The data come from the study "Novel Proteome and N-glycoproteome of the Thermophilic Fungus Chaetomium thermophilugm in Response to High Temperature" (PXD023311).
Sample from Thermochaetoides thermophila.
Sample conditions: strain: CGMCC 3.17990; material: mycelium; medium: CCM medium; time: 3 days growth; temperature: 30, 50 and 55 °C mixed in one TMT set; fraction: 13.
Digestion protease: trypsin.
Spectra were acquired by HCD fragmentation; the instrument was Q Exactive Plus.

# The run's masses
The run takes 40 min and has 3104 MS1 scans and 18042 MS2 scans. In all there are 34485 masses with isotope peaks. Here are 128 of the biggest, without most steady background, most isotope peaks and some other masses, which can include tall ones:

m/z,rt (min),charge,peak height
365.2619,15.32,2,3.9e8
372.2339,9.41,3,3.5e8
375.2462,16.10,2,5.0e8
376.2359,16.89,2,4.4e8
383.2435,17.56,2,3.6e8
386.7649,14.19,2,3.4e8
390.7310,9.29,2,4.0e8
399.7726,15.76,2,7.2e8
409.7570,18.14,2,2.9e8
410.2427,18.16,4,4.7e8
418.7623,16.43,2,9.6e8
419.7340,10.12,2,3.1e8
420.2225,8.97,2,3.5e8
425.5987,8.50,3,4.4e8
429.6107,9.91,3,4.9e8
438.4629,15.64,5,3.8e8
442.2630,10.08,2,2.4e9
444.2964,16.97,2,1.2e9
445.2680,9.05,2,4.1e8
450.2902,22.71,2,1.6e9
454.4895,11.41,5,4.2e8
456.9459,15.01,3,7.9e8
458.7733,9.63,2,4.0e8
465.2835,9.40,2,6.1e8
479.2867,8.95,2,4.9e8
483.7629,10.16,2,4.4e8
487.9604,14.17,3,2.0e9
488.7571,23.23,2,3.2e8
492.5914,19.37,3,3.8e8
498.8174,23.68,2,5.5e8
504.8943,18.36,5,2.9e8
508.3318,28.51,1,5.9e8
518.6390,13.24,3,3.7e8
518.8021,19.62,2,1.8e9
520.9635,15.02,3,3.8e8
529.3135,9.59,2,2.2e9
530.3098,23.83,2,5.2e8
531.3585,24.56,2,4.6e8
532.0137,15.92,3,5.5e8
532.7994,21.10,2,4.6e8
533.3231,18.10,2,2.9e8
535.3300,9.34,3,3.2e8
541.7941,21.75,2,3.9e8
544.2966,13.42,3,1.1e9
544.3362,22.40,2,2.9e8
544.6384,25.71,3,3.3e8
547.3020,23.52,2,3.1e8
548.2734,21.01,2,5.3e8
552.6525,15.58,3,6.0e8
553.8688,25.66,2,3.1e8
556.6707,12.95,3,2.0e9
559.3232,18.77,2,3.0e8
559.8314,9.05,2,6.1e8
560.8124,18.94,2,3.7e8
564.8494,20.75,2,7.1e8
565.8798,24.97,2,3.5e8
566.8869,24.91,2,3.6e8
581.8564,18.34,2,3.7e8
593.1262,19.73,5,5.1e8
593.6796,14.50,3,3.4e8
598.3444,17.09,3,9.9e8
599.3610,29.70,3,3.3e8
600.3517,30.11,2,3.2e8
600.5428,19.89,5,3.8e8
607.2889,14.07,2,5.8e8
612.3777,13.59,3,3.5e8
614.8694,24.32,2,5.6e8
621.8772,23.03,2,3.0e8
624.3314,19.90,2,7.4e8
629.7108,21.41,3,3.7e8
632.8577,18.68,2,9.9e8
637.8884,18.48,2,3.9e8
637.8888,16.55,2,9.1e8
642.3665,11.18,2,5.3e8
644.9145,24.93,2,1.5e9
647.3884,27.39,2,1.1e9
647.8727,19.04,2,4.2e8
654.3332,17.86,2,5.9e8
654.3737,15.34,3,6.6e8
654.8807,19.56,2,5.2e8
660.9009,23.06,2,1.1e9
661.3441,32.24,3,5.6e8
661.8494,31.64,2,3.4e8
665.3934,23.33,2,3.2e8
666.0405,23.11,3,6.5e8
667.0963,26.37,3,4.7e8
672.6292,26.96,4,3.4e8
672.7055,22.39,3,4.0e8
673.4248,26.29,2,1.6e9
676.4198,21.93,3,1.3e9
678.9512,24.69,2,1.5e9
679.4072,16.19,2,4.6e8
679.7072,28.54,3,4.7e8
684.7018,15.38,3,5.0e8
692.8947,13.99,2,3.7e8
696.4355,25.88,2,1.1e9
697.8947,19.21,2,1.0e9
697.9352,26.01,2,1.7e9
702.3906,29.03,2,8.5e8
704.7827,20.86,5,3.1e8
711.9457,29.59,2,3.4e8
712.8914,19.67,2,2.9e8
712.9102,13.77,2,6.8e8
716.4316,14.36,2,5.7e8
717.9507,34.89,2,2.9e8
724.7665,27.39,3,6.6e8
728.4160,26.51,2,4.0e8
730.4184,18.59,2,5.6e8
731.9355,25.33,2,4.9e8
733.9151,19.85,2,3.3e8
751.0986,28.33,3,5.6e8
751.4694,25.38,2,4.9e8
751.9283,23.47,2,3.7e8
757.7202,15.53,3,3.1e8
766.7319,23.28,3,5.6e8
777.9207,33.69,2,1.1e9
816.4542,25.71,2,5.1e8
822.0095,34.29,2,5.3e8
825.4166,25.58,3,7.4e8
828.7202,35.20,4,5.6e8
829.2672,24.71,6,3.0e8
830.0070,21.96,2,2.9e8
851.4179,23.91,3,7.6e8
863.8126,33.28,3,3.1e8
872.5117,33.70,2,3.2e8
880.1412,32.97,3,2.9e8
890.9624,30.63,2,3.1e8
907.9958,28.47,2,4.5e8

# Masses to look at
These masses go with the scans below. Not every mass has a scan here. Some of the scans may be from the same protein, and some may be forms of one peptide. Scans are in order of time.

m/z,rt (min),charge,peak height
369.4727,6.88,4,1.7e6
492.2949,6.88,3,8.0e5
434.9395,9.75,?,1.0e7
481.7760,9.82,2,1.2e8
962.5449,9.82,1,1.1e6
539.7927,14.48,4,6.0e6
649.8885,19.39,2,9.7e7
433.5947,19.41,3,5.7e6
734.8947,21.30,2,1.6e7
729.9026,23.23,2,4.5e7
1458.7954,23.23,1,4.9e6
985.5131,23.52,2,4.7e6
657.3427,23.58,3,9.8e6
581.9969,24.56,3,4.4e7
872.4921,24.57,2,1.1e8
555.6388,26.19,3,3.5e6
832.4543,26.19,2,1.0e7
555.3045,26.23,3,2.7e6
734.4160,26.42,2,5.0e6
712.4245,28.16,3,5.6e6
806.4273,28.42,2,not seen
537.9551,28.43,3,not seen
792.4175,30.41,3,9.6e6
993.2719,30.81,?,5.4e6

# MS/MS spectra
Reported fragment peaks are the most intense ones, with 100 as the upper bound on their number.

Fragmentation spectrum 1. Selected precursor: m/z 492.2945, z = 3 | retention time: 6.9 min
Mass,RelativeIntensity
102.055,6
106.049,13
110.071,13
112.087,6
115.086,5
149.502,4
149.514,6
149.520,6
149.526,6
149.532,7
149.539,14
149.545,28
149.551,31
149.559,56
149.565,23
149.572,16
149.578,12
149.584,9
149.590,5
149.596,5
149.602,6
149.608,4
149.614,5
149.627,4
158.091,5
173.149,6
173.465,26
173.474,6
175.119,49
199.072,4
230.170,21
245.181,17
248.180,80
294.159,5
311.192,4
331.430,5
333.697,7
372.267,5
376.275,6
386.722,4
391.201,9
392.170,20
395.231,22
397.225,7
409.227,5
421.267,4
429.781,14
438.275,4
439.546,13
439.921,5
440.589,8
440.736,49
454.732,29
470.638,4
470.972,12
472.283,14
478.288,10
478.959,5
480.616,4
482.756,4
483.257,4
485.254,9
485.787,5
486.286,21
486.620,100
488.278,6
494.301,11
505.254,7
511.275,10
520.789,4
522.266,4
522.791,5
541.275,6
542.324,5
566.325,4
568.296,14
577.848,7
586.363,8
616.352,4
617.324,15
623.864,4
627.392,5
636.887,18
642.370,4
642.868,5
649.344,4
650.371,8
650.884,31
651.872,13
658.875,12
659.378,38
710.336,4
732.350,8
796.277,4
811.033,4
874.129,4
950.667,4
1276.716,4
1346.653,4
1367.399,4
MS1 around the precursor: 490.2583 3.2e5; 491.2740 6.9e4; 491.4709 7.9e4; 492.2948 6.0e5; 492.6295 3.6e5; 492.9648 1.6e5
Best match: (+229.16)-K(+229.16)RDEIAER
Confidence in the match: 0.95
Other possibilities: none
Source protein: Putative phosphatidylinositol transporter protein (CTHT_0017550, G0S2K5, Chaetomium thermophilum)
Fragment ions: 175.119 -> y1; 488.278 -> y4; 617.324 -> y5; 732.350 -> y6; 372.267 -> b2++; 429.781 -> b3++; 494.301 -> b4++; 586.363 -> b6++; 650.884 -> b7++; 158.091 -> y1-NH3; 421.267 -> b3-NH3++; 485.787 -> b4-NH3++; 577.848 -> b6-NH3++; 642.370 -> b7-NH3++; 486.286 -> precursor-H2O+++; 486.620 -> precursor-NH3+++; 102.055 -> imm(E); 112.087 -> imm(R-NH3); 230.170 -> tag ion; 642.868 -> b7-NH3++ isotope

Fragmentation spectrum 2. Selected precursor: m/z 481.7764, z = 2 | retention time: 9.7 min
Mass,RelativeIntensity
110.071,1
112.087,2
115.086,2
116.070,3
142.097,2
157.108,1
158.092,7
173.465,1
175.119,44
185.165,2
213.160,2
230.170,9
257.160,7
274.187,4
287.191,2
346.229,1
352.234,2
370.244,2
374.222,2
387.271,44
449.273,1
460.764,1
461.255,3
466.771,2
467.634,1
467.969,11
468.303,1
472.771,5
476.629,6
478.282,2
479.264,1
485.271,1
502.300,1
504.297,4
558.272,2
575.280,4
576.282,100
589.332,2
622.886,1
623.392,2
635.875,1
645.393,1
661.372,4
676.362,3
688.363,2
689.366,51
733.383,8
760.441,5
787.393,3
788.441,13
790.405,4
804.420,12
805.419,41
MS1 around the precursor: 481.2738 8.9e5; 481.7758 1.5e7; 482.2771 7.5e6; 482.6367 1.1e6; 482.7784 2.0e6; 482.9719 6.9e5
Best match: (+229.16)-GSSDLVR
Confidence in the match: 0.99
Other possibilities: none
Source protein: glutamate-5-semialdehyde dehydrogenase (CTHT_0051500, G0SDE5, Chaetomium thermophilum)
Fragment ions: 175.119 -> y1; 274.187 -> y2; 387.271 -> y3; 502.300 -> y4; 589.332 -> y5; 676.362 -> y6; 287.191 -> b1; 374.222 -> b2; 461.255 -> b3; 576.282 -> b4; 689.366 -> b5; 788.441 -> b6; 157.108 -> y1-H2O; 158.092 -> y1-NH3; 257.160 -> y2-NH3; 370.244 -> y3-NH3; 485.271 -> y4-NH3; 558.272 -> b4-H2O; 346.229 -> a2; 661.372 -> a5; 760.441 -> a6; 472.771 -> precursor-H2O++; 185.165 -> internal LV-CO; 213.160 -> internal LV; 112.087 -> imm(R-NH3); 230.170 -> tag ion

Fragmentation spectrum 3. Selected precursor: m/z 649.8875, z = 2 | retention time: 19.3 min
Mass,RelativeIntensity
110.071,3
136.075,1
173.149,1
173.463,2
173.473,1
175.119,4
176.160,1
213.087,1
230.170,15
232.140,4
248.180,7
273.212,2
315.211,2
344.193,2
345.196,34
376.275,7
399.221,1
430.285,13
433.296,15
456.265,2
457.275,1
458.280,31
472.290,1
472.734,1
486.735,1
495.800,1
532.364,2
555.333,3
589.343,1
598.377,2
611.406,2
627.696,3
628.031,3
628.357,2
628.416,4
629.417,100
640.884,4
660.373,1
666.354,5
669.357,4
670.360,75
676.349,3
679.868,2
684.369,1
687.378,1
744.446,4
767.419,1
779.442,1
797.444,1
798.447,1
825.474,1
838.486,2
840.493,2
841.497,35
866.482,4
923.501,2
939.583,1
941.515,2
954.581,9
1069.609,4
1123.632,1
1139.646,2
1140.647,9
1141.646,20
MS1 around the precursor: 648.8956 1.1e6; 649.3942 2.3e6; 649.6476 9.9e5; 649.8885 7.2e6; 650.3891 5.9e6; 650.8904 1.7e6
Best match: (+229.16)-DLPDPVGK(+229.16)
Confidence in the match: 0.99
Other possibilities: none
Source protein: glutamate-5-semialdehyde dehydrogenase (CTHT_0051500, G0SDE5, Chaetomium thermophilum)
Fragment ions: 376.275 -> y1; 433.296 -> y2; 532.364 -> y3; 629.417 -> y4; 315.211 -> y4++; 744.446 -> y5; 841.497 -> y6; 954.581 -> y7; 345.196 -> b1; 458.280 -> b2; 555.333 -> b3; 670.360 -> b4; 767.419 -> b5; 866.482 -> b6; 923.501 -> b7; 611.406 -> y4-H2O; 430.285 -> a2; 838.486 -> a6; 640.884 -> precursor-H2O++; 213.087 -> internal PD; 230.170 -> tag ion

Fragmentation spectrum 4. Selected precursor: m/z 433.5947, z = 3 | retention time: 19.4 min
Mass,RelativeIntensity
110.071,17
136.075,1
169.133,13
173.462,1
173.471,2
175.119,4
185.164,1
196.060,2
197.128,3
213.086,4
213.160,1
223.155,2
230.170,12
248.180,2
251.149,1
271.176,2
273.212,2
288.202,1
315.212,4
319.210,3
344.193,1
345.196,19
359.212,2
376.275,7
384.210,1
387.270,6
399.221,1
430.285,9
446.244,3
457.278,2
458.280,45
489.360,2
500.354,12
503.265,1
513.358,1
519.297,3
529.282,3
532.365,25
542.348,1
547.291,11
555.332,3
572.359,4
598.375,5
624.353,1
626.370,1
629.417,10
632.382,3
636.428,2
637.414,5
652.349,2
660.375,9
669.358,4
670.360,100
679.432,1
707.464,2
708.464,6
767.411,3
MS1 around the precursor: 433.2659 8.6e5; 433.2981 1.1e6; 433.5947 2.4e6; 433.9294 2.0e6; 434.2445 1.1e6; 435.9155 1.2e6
Same neutral mass as scan 3, in a different charge state and at about the same time. Recurring here: that scan's b2, b3, b4, b5, y1, y3, y4 and y4++.
Best match: (+229.16)-DLPDPVGK(+229.16)
Confidence in the match: 0.99
Other possibilities: none
Source protein: glutamate-5-semialdehyde dehydrogenase (CTHT_0051500, G0SDE5, Chaetomium thermophilum)
Fragment ions: 376.275 -> y1; 532.365 -> y3; 629.417 -> y4; 315.212 -> y4++; 345.196 -> b1; 458.280 -> b2; 555.332 -> b3; 670.360 -> b4; 767.411 -> b5; 652.349 -> b4-H2O; 430.285 -> a2; 169.133 -> internal PV-CO; 197.128 -> internal PV; 213.086 -> internal PD; 230.170 -> tag ion

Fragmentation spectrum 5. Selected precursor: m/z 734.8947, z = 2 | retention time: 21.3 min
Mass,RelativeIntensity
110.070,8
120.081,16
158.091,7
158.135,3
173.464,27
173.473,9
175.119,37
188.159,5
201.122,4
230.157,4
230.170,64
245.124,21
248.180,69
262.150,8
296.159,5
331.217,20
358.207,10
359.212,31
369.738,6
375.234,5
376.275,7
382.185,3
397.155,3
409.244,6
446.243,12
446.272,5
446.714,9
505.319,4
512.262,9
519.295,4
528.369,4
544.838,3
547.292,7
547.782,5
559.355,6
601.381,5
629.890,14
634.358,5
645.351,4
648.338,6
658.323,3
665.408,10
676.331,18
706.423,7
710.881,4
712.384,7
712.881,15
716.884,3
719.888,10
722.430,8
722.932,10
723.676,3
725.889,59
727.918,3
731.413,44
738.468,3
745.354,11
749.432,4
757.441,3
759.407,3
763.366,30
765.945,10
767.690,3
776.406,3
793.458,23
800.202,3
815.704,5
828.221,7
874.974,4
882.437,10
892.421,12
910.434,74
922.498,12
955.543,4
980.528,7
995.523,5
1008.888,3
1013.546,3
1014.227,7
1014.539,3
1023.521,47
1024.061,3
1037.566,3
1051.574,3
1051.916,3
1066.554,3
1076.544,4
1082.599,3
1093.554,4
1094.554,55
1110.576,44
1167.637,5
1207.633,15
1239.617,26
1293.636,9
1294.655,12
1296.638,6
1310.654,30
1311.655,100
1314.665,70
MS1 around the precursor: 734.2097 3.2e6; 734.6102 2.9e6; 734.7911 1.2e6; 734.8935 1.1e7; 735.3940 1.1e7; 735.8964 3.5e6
Best match: (+229.16)-ESTESFIAISR
Confidence in the match: 0.99
Other possibilities: none
Source protein: glutamate-5-semialdehyde dehydrogenase (CTHT_0051500, G0SDE5, Chaetomium thermophilum)
Fragment ions: 175.119 -> y1; 262.150 -> y2; 375.234 -> y3; 446.272 -> y4; 559.355 -> y5; 706.423 -> y6; 793.458 -> y7; 922.498 -> y8; 1110.576 -> y10; 359.212 -> b1; 446.243 -> b2; 547.292 -> b3; 676.331 -> b4; 763.366 -> b5; 910.434 -> b6; 1023.521 -> b7; 1094.554 -> b8; 1207.633 -> b9; 158.091 -> y1-NH3; 245.124 -> y2-NH3; 358.207 -> y3-NH3; 1093.554 -> y10-NH3; 658.323 -> b4-H2O; 745.354 -> b5-H2O; 892.421 -> b6-H2O; 1076.544 -> b8-H2O; 331.217 -> a1; 519.295 -> a3; 648.338 -> a4; 882.437 -> a6; 995.523 -> a7; 1066.554 -> a8; 725.889 -> precursor-H2O++; 201.122 -> internal IS; 120.081 -> imm(F); 230.170 -> tag ion

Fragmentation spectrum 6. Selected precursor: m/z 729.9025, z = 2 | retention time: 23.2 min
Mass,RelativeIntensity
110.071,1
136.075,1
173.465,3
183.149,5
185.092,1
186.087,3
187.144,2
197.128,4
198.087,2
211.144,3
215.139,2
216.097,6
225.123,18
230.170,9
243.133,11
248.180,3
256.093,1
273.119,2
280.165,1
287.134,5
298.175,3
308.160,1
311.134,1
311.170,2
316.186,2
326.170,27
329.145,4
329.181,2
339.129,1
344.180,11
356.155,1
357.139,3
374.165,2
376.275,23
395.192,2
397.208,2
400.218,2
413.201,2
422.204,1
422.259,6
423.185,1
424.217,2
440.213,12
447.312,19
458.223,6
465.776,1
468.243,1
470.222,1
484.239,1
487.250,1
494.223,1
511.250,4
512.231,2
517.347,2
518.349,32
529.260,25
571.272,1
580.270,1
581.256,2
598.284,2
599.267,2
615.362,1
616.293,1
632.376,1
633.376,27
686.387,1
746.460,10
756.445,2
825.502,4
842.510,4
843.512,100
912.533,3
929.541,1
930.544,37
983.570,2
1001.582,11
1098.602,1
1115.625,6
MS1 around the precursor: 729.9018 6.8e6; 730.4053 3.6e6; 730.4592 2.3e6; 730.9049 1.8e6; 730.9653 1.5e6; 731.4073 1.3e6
Best match: (+42.01)-SLTNASPLDAAK(+229.16)
Confidence in the match: 0.99
Other possibilities: none
Source protein: glutamate-5-semialdehyde dehydrogenase (CTHT_0051500, G0SDE5, Chaetomium thermophilum)
Fragment ions: 376.275 -> y1; 447.312 -> y2; 518.349 -> y3; 633.376 -> y4; 746.460 -> y5; 843.512 -> y6; 422.259 -> y6++; 930.544 -> y7; 465.776 -> y7++; 1001.582 -> y8; 1115.625 -> y9; 243.133 -> b2; 344.180 -> b3; 458.223 -> b4; 529.260 -> b5; 616.293 -> b6; 615.362 -> y4-H2O; 825.502 -> y6-H2O; 912.533 -> y7-H2O; 983.570 -> y8-H2O; 1098.602 -> y9-NH3; 225.123 -> b2-H2O; 326.170 -> b3-H2O; 440.213 -> b4-H2O; 511.250 -> b5-H2O; 512.231 -> b5-NH3; 598.284 -> b6-H2O; 599.267 -> b6-NH3; 215.139 -> a2; 316.186 -> a3; 183.149 -> internal PL-CO; 185.092 -> internal SP; 186.087 -> internal NA; 198.087 -> internal TN-H2O; 211.144 -> internal PL; 216.097 -> internal TN; 273.119 -> internal NAS; 280.165 -> internal SPL-H2O; 287.134 -> internal TNA; 298.175 -> internal SPL; 311.170 -> internal LTN-H2O; 329.181 -> internal LTN; 374.165 -> internal TNAS; 397.208 -> internal PLDA; 400.218 -> internal LTNA; 413.201 -> internal SPLD; 468.243 -> internal PLDAA; 230.170 -> tag ion

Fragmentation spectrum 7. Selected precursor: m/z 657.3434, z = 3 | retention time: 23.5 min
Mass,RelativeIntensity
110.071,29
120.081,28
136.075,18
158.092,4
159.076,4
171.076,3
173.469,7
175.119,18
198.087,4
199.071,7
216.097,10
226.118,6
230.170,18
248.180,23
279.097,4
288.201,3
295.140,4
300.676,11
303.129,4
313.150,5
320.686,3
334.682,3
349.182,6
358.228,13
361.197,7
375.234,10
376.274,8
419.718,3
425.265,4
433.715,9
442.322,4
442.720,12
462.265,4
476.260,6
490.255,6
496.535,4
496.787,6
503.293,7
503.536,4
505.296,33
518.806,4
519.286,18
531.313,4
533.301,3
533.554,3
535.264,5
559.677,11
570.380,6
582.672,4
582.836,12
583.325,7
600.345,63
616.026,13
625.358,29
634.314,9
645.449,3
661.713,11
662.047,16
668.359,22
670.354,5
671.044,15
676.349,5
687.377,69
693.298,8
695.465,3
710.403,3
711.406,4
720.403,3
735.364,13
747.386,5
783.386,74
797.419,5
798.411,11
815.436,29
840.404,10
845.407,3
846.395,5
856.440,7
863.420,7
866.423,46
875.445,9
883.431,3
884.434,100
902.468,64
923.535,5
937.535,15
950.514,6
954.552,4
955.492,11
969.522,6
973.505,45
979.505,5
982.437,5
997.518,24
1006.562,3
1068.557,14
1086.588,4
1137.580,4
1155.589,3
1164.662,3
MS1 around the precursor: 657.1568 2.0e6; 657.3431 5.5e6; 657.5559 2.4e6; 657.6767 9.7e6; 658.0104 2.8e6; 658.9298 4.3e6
Best match: (+229.16)-QFYDTLASQSPQSIR
Confidence in the match: 0.99
Other possibilities: none
Source protein: Putative phosphatidylinositol transporter protein (CTHT_0017550, G0S2K5, Chaetomium thermophilum)
Fragment ions: 175.119 -> y1; 288.201 -> y2; 375.234 -> y3; 503.293 -> y4; 600.345 -> y5; 300.676 -> y5++; 687.377 -> y6; 815.436 -> y7; 902.468 -> y8; 973.505 -> y9; 1086.588 -> y10; 358.228 -> b1; 505.296 -> b2; 668.359 -> b3; 783.386 -> b4; 884.434 -> b5; 997.518 -> b6; 1068.557 -> b7; 1155.589 -> b8; 158.092 -> y1-NH3; 670.354 -> y6-NH3; 797.419 -> y7-H2O; 798.411 -> y7-NH3; 955.492 -> y9-H2O; 866.423 -> b5-H2O; 979.505 -> b6-H2O; 1137.580 -> b8-H2O; 856.440 -> a5; 969.522 -> a6; 159.076 -> internal AS; 198.087 -> internal SQ-H2O; 216.097 -> internal SQ; 226.118 -> internal PQ; 279.097 -> internal YD; 295.140 -> internal QSP-H2O; 303.129 -> internal SQS; 313.150 -> internal QSP; 120.081 -> imm(F); 136.075 -> imm(Y); 230.170 -> tag ion

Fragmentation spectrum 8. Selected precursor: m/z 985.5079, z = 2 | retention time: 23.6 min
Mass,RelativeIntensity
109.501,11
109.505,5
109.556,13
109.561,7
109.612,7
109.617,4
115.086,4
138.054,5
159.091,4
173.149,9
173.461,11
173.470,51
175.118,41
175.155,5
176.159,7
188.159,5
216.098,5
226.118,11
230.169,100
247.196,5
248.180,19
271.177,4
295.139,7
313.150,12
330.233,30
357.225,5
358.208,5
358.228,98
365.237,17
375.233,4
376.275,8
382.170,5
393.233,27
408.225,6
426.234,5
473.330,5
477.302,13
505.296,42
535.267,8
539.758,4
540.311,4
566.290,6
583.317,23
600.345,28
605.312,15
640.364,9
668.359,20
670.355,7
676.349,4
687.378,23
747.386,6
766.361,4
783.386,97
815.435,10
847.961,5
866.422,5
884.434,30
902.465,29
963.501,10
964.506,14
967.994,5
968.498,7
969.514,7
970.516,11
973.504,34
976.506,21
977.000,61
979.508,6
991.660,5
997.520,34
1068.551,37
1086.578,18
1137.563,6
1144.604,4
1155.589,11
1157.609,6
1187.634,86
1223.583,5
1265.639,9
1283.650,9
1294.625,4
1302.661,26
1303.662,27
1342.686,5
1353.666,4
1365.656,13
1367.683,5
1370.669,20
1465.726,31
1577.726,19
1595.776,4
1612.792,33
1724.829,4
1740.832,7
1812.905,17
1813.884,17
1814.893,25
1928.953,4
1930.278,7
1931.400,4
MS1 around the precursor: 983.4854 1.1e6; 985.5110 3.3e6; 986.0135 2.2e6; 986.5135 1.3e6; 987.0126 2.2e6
Same neutral mass as scan 7, at another charge and at about the same time. Recurring here: that scan's y1, y3, y5, y6, y7, y8, y9 and y10.
Best match: (+229.16)-QFYDTLASQSPQSIR
Confidence in the match: 0.99
Other possibilities: none
Source protein: Putative phosphatidylinositol transporter protein (CTHT_0017550, G0S2K5, Chaetomium thermophilum)
Fragment ions: 175.118 -> y1; 375.233 -> y3; 600.345 -> y5; 687.378 -> y6; 815.435 -> y7; 408.225 -> y7++; 902.465 -> y8; 973.504 -> y9; 1086.578 -> y10; 1187.634 -> y11; 1302.661 -> y12; 1465.726 -> y13; 1612.792 -> y14; 358.228 -> b1; 505.296 -> b2; 668.359 -> b3; 783.386 -> b4; 884.434 -> b5; 997.520 -> b6; 1068.551 -> b7; 1155.589 -> b8; 1283.650 -> b9; 1370.669 -> b10; 1595.776 -> b12; 271.177 -> y2-NH3; 357.225 -> y3-H2O; 358.208 -> y3-NH3; 583.317 -> y5-NH3; 670.355 -> y6-NH3; 766.361 -> b4-NH3; 866.422 -> b5-H2O; 979.508 -> b6-H2O; 1265.639 -> b9-H2O; 330.233 -> a1; 477.302 -> a2; 640.364 -> a3; 1342.686 -> a10; 976.506 -> precursor-H2O++; 977.000 -> precursor-NH3++; 216.098 -> internal SQ; 226.118 -> internal PQ; 295.139 -> internal QSP-H2O; 313.150 -> internal QSP; 426.234 -> internal PQSI; 230.169 -> tag ion; 1303.662 -> y12 isotope

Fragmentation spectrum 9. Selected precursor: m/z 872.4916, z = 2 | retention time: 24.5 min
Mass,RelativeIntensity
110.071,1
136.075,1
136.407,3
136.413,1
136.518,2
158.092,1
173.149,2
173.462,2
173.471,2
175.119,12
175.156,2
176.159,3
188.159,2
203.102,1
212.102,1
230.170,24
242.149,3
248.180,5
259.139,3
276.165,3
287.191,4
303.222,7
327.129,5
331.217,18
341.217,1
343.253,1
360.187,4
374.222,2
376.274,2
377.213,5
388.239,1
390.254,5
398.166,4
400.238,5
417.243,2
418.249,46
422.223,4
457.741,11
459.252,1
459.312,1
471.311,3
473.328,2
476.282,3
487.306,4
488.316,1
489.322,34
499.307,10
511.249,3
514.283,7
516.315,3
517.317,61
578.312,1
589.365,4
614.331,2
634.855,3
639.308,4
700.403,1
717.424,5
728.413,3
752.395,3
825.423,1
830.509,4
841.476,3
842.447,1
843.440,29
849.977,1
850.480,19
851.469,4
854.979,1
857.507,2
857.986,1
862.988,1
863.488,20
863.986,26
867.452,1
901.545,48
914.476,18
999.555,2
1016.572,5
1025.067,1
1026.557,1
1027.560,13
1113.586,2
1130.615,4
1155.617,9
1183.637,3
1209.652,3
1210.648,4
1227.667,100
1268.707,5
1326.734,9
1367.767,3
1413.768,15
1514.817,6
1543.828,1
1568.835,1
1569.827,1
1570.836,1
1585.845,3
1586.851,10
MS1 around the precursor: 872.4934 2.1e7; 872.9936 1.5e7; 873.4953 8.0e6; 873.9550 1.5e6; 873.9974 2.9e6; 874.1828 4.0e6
Best match: (+229.16)-TSVPNDAIQLVTTR
Confidence in the match: 0.99
Other possibilities: none
Source protein: glutamate-5-semialdehyde dehydrogenase (CTHT_0051500, G0SDE5, Chaetomium thermophilum)
Fragment ions: 175.119 -> y1; 276.165 -> y2; 377.213 -> y3; 476.282 -> y4; 589.365 -> y5; 717.424 -> y6; 830.509 -> y7; 901.545 -> y8; 1016.572 -> y9; 1130.615 -> y10; 1227.667 -> y11; 614.331 -> y11++; 1326.734 -> y12; 1413.768 -> y13; 331.217 -> b1; 418.249 -> b2; 517.317 -> b3; 728.413 -> b5; 843.440 -> b6; 914.476 -> b7; 1027.560 -> b8; 1155.617 -> b9; 1268.707 -> b10; 1367.767 -> b11; 158.092 -> y1-NH3; 259.139 -> y2-NH3; 360.187 -> y3-NH3; 459.252 -> y4-NH3; 700.403 -> y6-NH3; 1113.586 -> y10-NH3; 1209.652 -> y11-H2O; 1210.648 -> y11-NH3; 400.238 -> b2-H2O; 499.307 -> b3-H2O; 825.423 -> b6-H2O; 303.222 -> a1; 390.254 -> a2; 489.322 -> a3; 863.488 -> precursor-H2O++; 863.986 -> precursor-NH3++; 203.102 -> internal TT; 212.102 -> internal PN; 242.149 -> internal IQ; 327.129 -> internal PND; 341.217 -> internal QLV; 398.166 -> internal PNDA; 511.249 -> internal PNDAI; 639.308 -> internal PNDAIQ; 230.170 -> tag ion

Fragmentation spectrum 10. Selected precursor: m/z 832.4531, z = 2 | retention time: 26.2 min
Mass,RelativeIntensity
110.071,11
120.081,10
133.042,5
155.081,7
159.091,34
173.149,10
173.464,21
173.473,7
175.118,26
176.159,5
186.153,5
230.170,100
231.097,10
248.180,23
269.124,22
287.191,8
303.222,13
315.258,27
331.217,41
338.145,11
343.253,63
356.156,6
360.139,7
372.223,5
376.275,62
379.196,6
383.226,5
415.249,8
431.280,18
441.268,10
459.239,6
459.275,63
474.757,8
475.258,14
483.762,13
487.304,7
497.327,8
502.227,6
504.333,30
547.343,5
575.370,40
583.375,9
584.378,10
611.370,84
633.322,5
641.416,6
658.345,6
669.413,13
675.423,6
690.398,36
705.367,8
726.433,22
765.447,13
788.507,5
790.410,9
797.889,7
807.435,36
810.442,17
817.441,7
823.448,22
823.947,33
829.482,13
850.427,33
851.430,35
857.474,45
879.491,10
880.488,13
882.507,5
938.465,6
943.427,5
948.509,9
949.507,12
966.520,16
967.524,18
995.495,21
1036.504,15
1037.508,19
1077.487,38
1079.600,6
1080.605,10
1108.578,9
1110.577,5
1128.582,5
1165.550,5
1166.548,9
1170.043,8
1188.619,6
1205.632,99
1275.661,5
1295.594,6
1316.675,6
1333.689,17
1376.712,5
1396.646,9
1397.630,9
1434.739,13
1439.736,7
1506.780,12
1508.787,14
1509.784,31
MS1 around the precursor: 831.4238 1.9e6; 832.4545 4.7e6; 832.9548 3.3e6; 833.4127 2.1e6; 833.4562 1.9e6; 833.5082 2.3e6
Best match: (+229.16)-TQPLGMPSSFTLR
Confidence in the match: 0.99
Other possibilities: none
Source protein: guanosine-diphosphatase (CTHT_0066010, G0SGE3, Chaetomium thermophilum)
Fragment ions: 175.118 -> y1; 807.435 -> y7; 938.465 -> y8; 995.495 -> y9; 1108.578 -> y10; 1205.632 -> y11; 1333.689 -> y12; 331.217 -> b1; 459.275 -> b2; 669.413 -> b4; 726.433 -> b5; 857.474 -> b6; 1128.582 -> b9; 1275.661 -> b10; 1376.712 -> b11; 372.223 -> y3-NH3; 790.410 -> y7-NH3; 1316.675 -> y12-NH3; 658.345 -> y12-H2O++; 441.268 -> b2-H2O; 1110.577 -> b9-H2O; 303.222 -> a1; 431.280 -> a2; 641.416 -> a4; 829.482 -> a6; 823.448 -> precursor-H2O++; 823.947 -> precursor-NH3++; 633.322 -> internal PSSFTL; 120.081 -> imm(F); 230.170 -> tag ion

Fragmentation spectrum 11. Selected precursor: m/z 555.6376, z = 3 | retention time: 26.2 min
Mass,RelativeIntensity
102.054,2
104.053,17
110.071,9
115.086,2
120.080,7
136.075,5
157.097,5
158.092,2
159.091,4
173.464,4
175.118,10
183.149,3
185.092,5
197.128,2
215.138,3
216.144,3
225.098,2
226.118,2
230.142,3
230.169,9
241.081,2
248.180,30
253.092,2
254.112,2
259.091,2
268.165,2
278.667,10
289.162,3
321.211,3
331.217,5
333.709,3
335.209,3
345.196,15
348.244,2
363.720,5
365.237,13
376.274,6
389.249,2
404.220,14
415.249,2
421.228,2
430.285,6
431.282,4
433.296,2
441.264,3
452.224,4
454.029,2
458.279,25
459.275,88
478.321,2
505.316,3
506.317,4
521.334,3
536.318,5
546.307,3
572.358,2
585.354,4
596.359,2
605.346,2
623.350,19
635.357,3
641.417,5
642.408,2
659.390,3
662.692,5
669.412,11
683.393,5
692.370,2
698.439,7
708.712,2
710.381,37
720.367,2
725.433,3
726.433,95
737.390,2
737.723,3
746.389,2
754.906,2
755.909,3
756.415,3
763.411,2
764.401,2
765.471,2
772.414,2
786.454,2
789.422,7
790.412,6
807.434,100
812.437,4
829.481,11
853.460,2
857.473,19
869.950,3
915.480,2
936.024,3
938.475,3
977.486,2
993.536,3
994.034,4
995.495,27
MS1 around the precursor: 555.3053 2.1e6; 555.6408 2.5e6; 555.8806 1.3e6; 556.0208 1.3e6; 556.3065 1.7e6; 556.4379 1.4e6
Best match: (+229.16)-TQPLGMPSSFTLR with an M+1 precursor
Confidence in the match: 0.99
Other possibilities: none
Source protein: guanosine-diphosphatase (CTHT_0066010, G0SGE3, Chaetomium thermophilum)
Fragment ions: 175.118 -> y1; 389.249 -> y3; 536.318 -> y4; 623.350 -> y5; 710.381 -> y6; 807.434 -> y7; 404.220 -> y7++; 938.475 -> y8; 995.495 -> y9; 331.217 -> b1; 459.275 -> b2; 669.412 -> b4; 726.433 -> b5; 857.473 -> b6; 158.092 -> y1-NH3; 692.370 -> y6-H2O; 789.422 -> y7-H2O; 790.412 -> y7-NH3; 977.486 -> y9-H2O; 441.264 -> b2-H2O; 431.282 -> a2; 641.417 -> a4; 698.439 -> a5; 829.481 -> a6; 157.097 -> internal PS-CO; 185.092 -> internal PS; 197.128 -> internal TL-H2O; 215.138 -> internal TL; 226.118 -> internal QP; 268.165 -> internal PLG; 104.053 -> imm(M); 120.080 -> imm(F); 230.169 -> tag ion

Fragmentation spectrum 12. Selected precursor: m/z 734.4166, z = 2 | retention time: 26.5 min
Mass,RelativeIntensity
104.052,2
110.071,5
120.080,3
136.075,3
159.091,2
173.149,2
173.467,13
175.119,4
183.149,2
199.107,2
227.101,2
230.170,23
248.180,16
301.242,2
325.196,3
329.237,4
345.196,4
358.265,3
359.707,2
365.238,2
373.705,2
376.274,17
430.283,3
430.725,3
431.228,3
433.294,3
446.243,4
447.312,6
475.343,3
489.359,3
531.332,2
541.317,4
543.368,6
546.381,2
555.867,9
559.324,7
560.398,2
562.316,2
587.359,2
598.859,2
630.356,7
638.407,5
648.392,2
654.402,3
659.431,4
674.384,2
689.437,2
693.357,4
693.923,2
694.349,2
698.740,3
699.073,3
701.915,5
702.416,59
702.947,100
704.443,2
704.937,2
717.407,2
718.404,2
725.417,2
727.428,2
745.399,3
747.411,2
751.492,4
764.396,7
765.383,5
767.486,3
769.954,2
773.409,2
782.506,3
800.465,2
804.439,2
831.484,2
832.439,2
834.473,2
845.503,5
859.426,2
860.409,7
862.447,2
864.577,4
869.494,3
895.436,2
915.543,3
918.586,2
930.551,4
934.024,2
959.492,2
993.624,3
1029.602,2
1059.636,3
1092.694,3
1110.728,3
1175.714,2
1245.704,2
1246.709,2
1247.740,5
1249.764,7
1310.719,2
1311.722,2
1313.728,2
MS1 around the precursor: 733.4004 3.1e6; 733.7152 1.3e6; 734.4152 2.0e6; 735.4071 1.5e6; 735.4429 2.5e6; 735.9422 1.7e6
Best match: (+229.16)-DTIWSM(+15.99)IK(+229.16)
Confidence in the match: 0.90
Other possibilities: none
Source protein: Putative phosphatidylinositol transporter protein (CTHT_0017550, G0S2K5, Chaetomium thermophilum)
Fragment ions: 376.274 -> y1; 489.359 -> y2; 562.316 -> y7++; 345.196 -> b1; 446.243 -> b2; 559.324 -> b3; 745.399 -> b4; 832.439 -> b5; 358.265 -> y1-H2O; 659.431 -> y4-CH4SO; 845.503 -> y5-CH4SO; 1059.636 -> y7-CH4SO; 541.317 -> b3-H2O; 531.332 -> a3; 717.407 -> a4; 804.439 -> a5; 702.416 -> precursor-CH4SO++; 725.417 -> precursor-H2O++; 104.052 -> imm(M); 159.091 -> imm(W); 230.170 -> tag ion

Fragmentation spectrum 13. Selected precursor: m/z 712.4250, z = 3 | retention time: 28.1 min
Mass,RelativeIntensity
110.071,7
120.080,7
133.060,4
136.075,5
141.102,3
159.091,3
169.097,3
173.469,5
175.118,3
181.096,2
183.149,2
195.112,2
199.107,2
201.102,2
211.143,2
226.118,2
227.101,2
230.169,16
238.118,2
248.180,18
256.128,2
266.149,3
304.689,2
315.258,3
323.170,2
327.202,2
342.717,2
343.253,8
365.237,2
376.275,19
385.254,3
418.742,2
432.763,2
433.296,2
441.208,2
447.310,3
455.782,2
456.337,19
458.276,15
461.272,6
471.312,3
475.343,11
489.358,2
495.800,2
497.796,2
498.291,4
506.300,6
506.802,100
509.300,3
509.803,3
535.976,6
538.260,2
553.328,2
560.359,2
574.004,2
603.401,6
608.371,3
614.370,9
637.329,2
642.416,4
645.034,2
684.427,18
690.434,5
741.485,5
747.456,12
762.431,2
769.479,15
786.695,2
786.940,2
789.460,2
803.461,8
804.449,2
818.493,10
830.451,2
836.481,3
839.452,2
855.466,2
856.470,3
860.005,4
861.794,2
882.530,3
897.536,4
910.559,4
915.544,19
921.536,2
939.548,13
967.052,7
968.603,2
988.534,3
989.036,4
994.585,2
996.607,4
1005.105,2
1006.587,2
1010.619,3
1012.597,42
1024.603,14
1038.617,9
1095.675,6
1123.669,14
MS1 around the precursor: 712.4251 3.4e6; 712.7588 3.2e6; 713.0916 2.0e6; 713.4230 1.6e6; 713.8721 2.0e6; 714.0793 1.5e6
Best match: unassigned

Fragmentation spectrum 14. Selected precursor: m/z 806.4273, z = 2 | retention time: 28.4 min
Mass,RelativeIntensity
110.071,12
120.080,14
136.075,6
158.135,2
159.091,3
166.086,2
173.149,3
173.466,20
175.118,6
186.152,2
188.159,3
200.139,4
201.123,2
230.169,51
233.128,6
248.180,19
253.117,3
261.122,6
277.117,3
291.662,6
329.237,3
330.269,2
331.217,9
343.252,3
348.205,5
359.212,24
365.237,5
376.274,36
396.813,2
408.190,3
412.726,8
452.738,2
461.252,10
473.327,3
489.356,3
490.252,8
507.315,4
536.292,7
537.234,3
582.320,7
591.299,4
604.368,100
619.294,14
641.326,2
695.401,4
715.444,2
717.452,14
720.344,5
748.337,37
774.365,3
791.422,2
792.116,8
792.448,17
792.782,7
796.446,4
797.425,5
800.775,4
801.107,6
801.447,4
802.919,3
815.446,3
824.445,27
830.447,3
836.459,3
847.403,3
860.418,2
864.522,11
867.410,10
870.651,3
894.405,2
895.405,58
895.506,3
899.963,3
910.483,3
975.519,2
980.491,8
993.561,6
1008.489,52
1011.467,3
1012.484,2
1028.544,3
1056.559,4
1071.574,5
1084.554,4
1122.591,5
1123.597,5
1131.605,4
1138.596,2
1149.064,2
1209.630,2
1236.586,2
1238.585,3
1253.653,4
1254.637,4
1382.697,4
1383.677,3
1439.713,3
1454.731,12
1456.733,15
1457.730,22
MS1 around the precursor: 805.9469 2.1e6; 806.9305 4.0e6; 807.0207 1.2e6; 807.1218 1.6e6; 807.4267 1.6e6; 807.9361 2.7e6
Best match: (+229.16)-EMEEFIPMK(+229.16)
Confidence in the match: 0.99
Other possibilities: none
Source protein: Putative phosphatidylinositol transporter protein (CTHT_0017550, G0S2K5, Chaetomium thermophilum)
Fragment ions: 376.274 -> y1; 507.315 -> y2; 604.368 -> y3; 717.452 -> y4; 864.522 -> y5; 993.561 -> y6; 1253.653 -> y8; 359.212 -> b1; 490.252 -> b2; 619.294 -> b3; 748.337 -> b4; 895.405 -> b5; 1008.489 -> b6; 1236.586 -> b8; 331.217 -> a1; 591.299 -> a3; 720.344 -> a4; 867.410 -> a5; 980.491 -> a6; 797.425 -> precursor-H2O++; 277.117 -> internal EF; 120.080 -> imm(F); 230.169 -> tag ion

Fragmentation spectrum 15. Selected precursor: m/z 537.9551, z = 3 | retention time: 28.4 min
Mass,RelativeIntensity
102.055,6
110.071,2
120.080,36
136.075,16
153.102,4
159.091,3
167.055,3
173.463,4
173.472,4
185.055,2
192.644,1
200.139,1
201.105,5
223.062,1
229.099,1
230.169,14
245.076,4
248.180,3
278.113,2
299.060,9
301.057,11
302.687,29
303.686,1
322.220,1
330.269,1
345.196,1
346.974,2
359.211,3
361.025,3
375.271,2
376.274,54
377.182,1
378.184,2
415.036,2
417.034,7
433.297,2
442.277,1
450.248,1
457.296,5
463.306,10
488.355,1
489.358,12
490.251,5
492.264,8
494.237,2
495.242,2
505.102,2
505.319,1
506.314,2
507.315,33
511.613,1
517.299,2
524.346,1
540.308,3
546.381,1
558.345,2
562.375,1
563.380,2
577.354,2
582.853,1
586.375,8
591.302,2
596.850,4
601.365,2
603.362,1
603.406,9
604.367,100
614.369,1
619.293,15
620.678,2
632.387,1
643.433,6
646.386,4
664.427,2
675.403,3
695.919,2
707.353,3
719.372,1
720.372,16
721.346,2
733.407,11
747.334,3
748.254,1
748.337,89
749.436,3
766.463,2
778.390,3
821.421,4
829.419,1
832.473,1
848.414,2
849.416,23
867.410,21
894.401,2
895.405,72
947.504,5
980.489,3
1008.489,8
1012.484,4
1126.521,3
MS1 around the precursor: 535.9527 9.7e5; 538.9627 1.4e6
Same neutral mass as scan 14, at another charge and at about the same time. The peaks in common include scan 14's b2, b3, b4, b5, b6, y1, y2 and y3.
Best match: (+229.16)-EMEEFIPMK(+229.16)
Confidence in the match: 0.99
Other possibilities: none
Source protein: Putative phosphatidylinositol transporter protein (CTHT_0017550, G0S2K5, Chaetomium thermophilum)
Fragment ions: 376.274 -> y1; 507.315 -> y2; 604.367 -> y3; 302.687 -> y3++; 359.211 -> b1; 490.251 -> b2; 619.293 -> b3; 748.337 -> b4; 895.405 -> b5; 1008.489 -> b6; 591.302 -> a3; 867.410 -> a5; 980.489 -> a6; 201.105 -> internal PM-CO; 229.099 -> internal PM; 102.055 -> imm(E); 120.080 -> imm(F); 230.169 -> tag ion

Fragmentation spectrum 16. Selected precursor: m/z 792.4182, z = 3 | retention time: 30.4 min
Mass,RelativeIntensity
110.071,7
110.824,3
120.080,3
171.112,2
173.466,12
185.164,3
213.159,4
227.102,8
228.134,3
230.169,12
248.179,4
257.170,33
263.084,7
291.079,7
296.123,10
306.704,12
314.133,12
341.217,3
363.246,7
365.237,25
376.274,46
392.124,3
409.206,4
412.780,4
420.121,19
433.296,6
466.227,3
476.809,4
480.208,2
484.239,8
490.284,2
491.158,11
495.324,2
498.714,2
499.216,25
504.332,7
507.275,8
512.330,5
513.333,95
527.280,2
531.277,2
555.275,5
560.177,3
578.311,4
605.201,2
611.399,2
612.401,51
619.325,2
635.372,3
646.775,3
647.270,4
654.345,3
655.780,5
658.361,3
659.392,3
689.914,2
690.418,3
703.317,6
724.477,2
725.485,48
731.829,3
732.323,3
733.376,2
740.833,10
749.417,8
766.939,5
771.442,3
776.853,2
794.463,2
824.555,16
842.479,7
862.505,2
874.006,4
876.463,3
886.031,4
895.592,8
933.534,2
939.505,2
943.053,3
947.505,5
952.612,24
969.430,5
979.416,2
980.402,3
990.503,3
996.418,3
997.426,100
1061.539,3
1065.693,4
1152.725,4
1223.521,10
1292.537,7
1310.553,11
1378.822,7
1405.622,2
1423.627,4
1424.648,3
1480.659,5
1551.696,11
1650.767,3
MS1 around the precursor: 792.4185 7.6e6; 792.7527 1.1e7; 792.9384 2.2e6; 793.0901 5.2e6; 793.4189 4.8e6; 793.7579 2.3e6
Best match: (+229.16)-C(+57.02)FEAN(-17.03)YPESLGAVLVHK(+229.16)
Confidence in the match: 0.70
Other possibilities: none
Source protein: Putative phosphatidylinositol transporter protein (CTHT_0017550, G0S2K5, Chaetomium thermophilum), if the peptide is right
Fragment ions: 376.274 -> y1; 513.333 -> y2; 257.170 -> y2++; 612.401 -> y3; 306.704 -> y3++; 725.485 -> y4; 363.246 -> y4++; 824.555 -> y5; 412.780 -> y5++; 895.592 -> y6; 952.612 -> y7; 476.809 -> y7++; 1065.693 -> y8; 1152.725 -> y9; 1378.822 -> y11; 689.914 -> y11++; 771.442 -> y12++; 997.426 -> b6; 1223.521 -> b8; 1310.553 -> b9; 1423.627 -> b10; 1480.659 -> b11; 1551.696 -> b12; 1650.767 -> b13; 495.324 -> y2-H2O; 979.416 -> b6-H2O; 980.402 -> b6-NH3; 1292.537 -> b9-H2O; 1405.622 -> b10-H2O; 969.430 -> a6; 171.112 -> internal LG; 185.164 -> internal VL-CO; 213.159 -> internal VL; 227.102 -> internal PE; 228.134 -> internal GAV; 296.123 -> internal PES-H2O; 314.133 -> internal PES; 341.217 -> internal LGAV; 484.239 -> internal PESLG; 555.275 -> internal PESLGA; 110.071 -> imm(H); 120.080 -> imm(F); 230.169 -> tag ion; 690.418 -> y11++ isotope

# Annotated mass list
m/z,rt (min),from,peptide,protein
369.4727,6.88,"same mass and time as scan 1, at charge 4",(+229.16)-K(+229.16)RDEIAER,Putative phosphatidylinositol transporter protein (G0S2K5)
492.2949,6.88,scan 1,(+229.16)-K(+229.16)RDEIAER,Putative phosphatidylinositol transporter protein (G0S2K5)
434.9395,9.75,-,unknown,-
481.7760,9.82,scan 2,(+229.16)-GSSDLVR,glutamate-5-semialdehyde dehydrogenase (G0SDE5)
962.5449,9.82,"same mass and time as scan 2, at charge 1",(+229.16)-GSSDLVR,glutamate-5-semialdehyde dehydrogenase (G0SDE5)
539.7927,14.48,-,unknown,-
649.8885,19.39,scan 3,(+229.16)-DLPDPVGK(+229.16),glutamate-5-semialdehyde dehydrogenase (G0SDE5)
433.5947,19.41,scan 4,(+229.16)-DLPDPVGK(+229.16),glutamate-5-semialdehyde dehydrogenase (G0SDE5)
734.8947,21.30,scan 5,(+229.16)-ESTESFIAISR,glutamate-5-semialdehyde dehydrogenase (G0SDE5)
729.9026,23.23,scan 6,(+42.01)-SLTNASPLDAAK(+229.16),glutamate-5-semialdehyde dehydrogenase (G0SDE5)
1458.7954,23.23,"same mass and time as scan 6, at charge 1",(+42.01)-SLTNASPLDAAK(+229.16),glutamate-5-semialdehyde dehydrogenase (G0SDE5)
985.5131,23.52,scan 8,(+229.16)-QFYDTLASQSPQSIR,Putative phosphatidylinositol transporter protein (G0S2K5)
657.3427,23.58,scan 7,(+229.16)-QFYDTLASQSPQSIR,Putative phosphatidylinositol transporter protein (G0S2K5)
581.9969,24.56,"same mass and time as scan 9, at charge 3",(+229.16)-TSVPNDAIQLVTTR,glutamate-5-semialdehyde dehydrogenase (G0SDE5)
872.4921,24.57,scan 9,(+229.16)-TSVPNDAIQLVTTR,glutamate-5-semialdehyde dehydrogenase (G0SDE5)
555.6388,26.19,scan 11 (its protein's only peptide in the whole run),(+229.16)-TQPLGMPSSFTLR with an M+1 precursor,guanosine-diphosphatase (G0SGE3) (rests on one peptide)
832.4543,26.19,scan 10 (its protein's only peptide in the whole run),(+229.16)-TQPLGMPSSFTLR,guanosine-diphosphatase (G0SGE3) (rests on one peptide)
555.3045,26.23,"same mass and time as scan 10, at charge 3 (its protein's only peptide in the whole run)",(+229.16)-TQPLGMPSSFTLR,guanosine-diphosphatase (G0SGE3) (rests on one peptide)
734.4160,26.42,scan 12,(+229.16)-DTIWSM(+15.99)IK(+229.16),Putative phosphatidylinositol transporter protein (G0S2K5)
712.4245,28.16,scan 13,unknown,-
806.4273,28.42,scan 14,(+229.16)-EMEEFIPMK(+229.16),Putative phosphatidylinositol transporter protein (G0S2K5)
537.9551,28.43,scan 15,(+229.16)-EMEEFIPMK(+229.16),Putative phosphatidylinositol transporter protein (G0S2K5)
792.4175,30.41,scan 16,(+229.16)-C(+57.02)FEAN(-17.03)YPESLGAVLVHK(+229.16) (uncertain),"Putative phosphatidylinositol transporter protein (G0S2K5), if the peptide is right"
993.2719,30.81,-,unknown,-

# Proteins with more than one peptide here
- Scans 1, 7, 8, 12, 14 and 15: 4 peptides of Putative phosphatidylinositol transporter protein (CTHT_0017550, G0S2K5, Chaetomium thermophilum). These scans cover residues 110-132, 336-344 and 414-421 of its 494 residues. Scan 16 may belong here too.
- Scans 2, 3, 4, 5, 6 and 9: 5 peptides of glutamate-5-semialdehyde dehydrogenase (CTHT_0051500, G0SDE5, Chaetomium thermophilum). These scans cover residues 2-13, 96-103, 158-168, 177-190 and 210-216 of its 447 residues.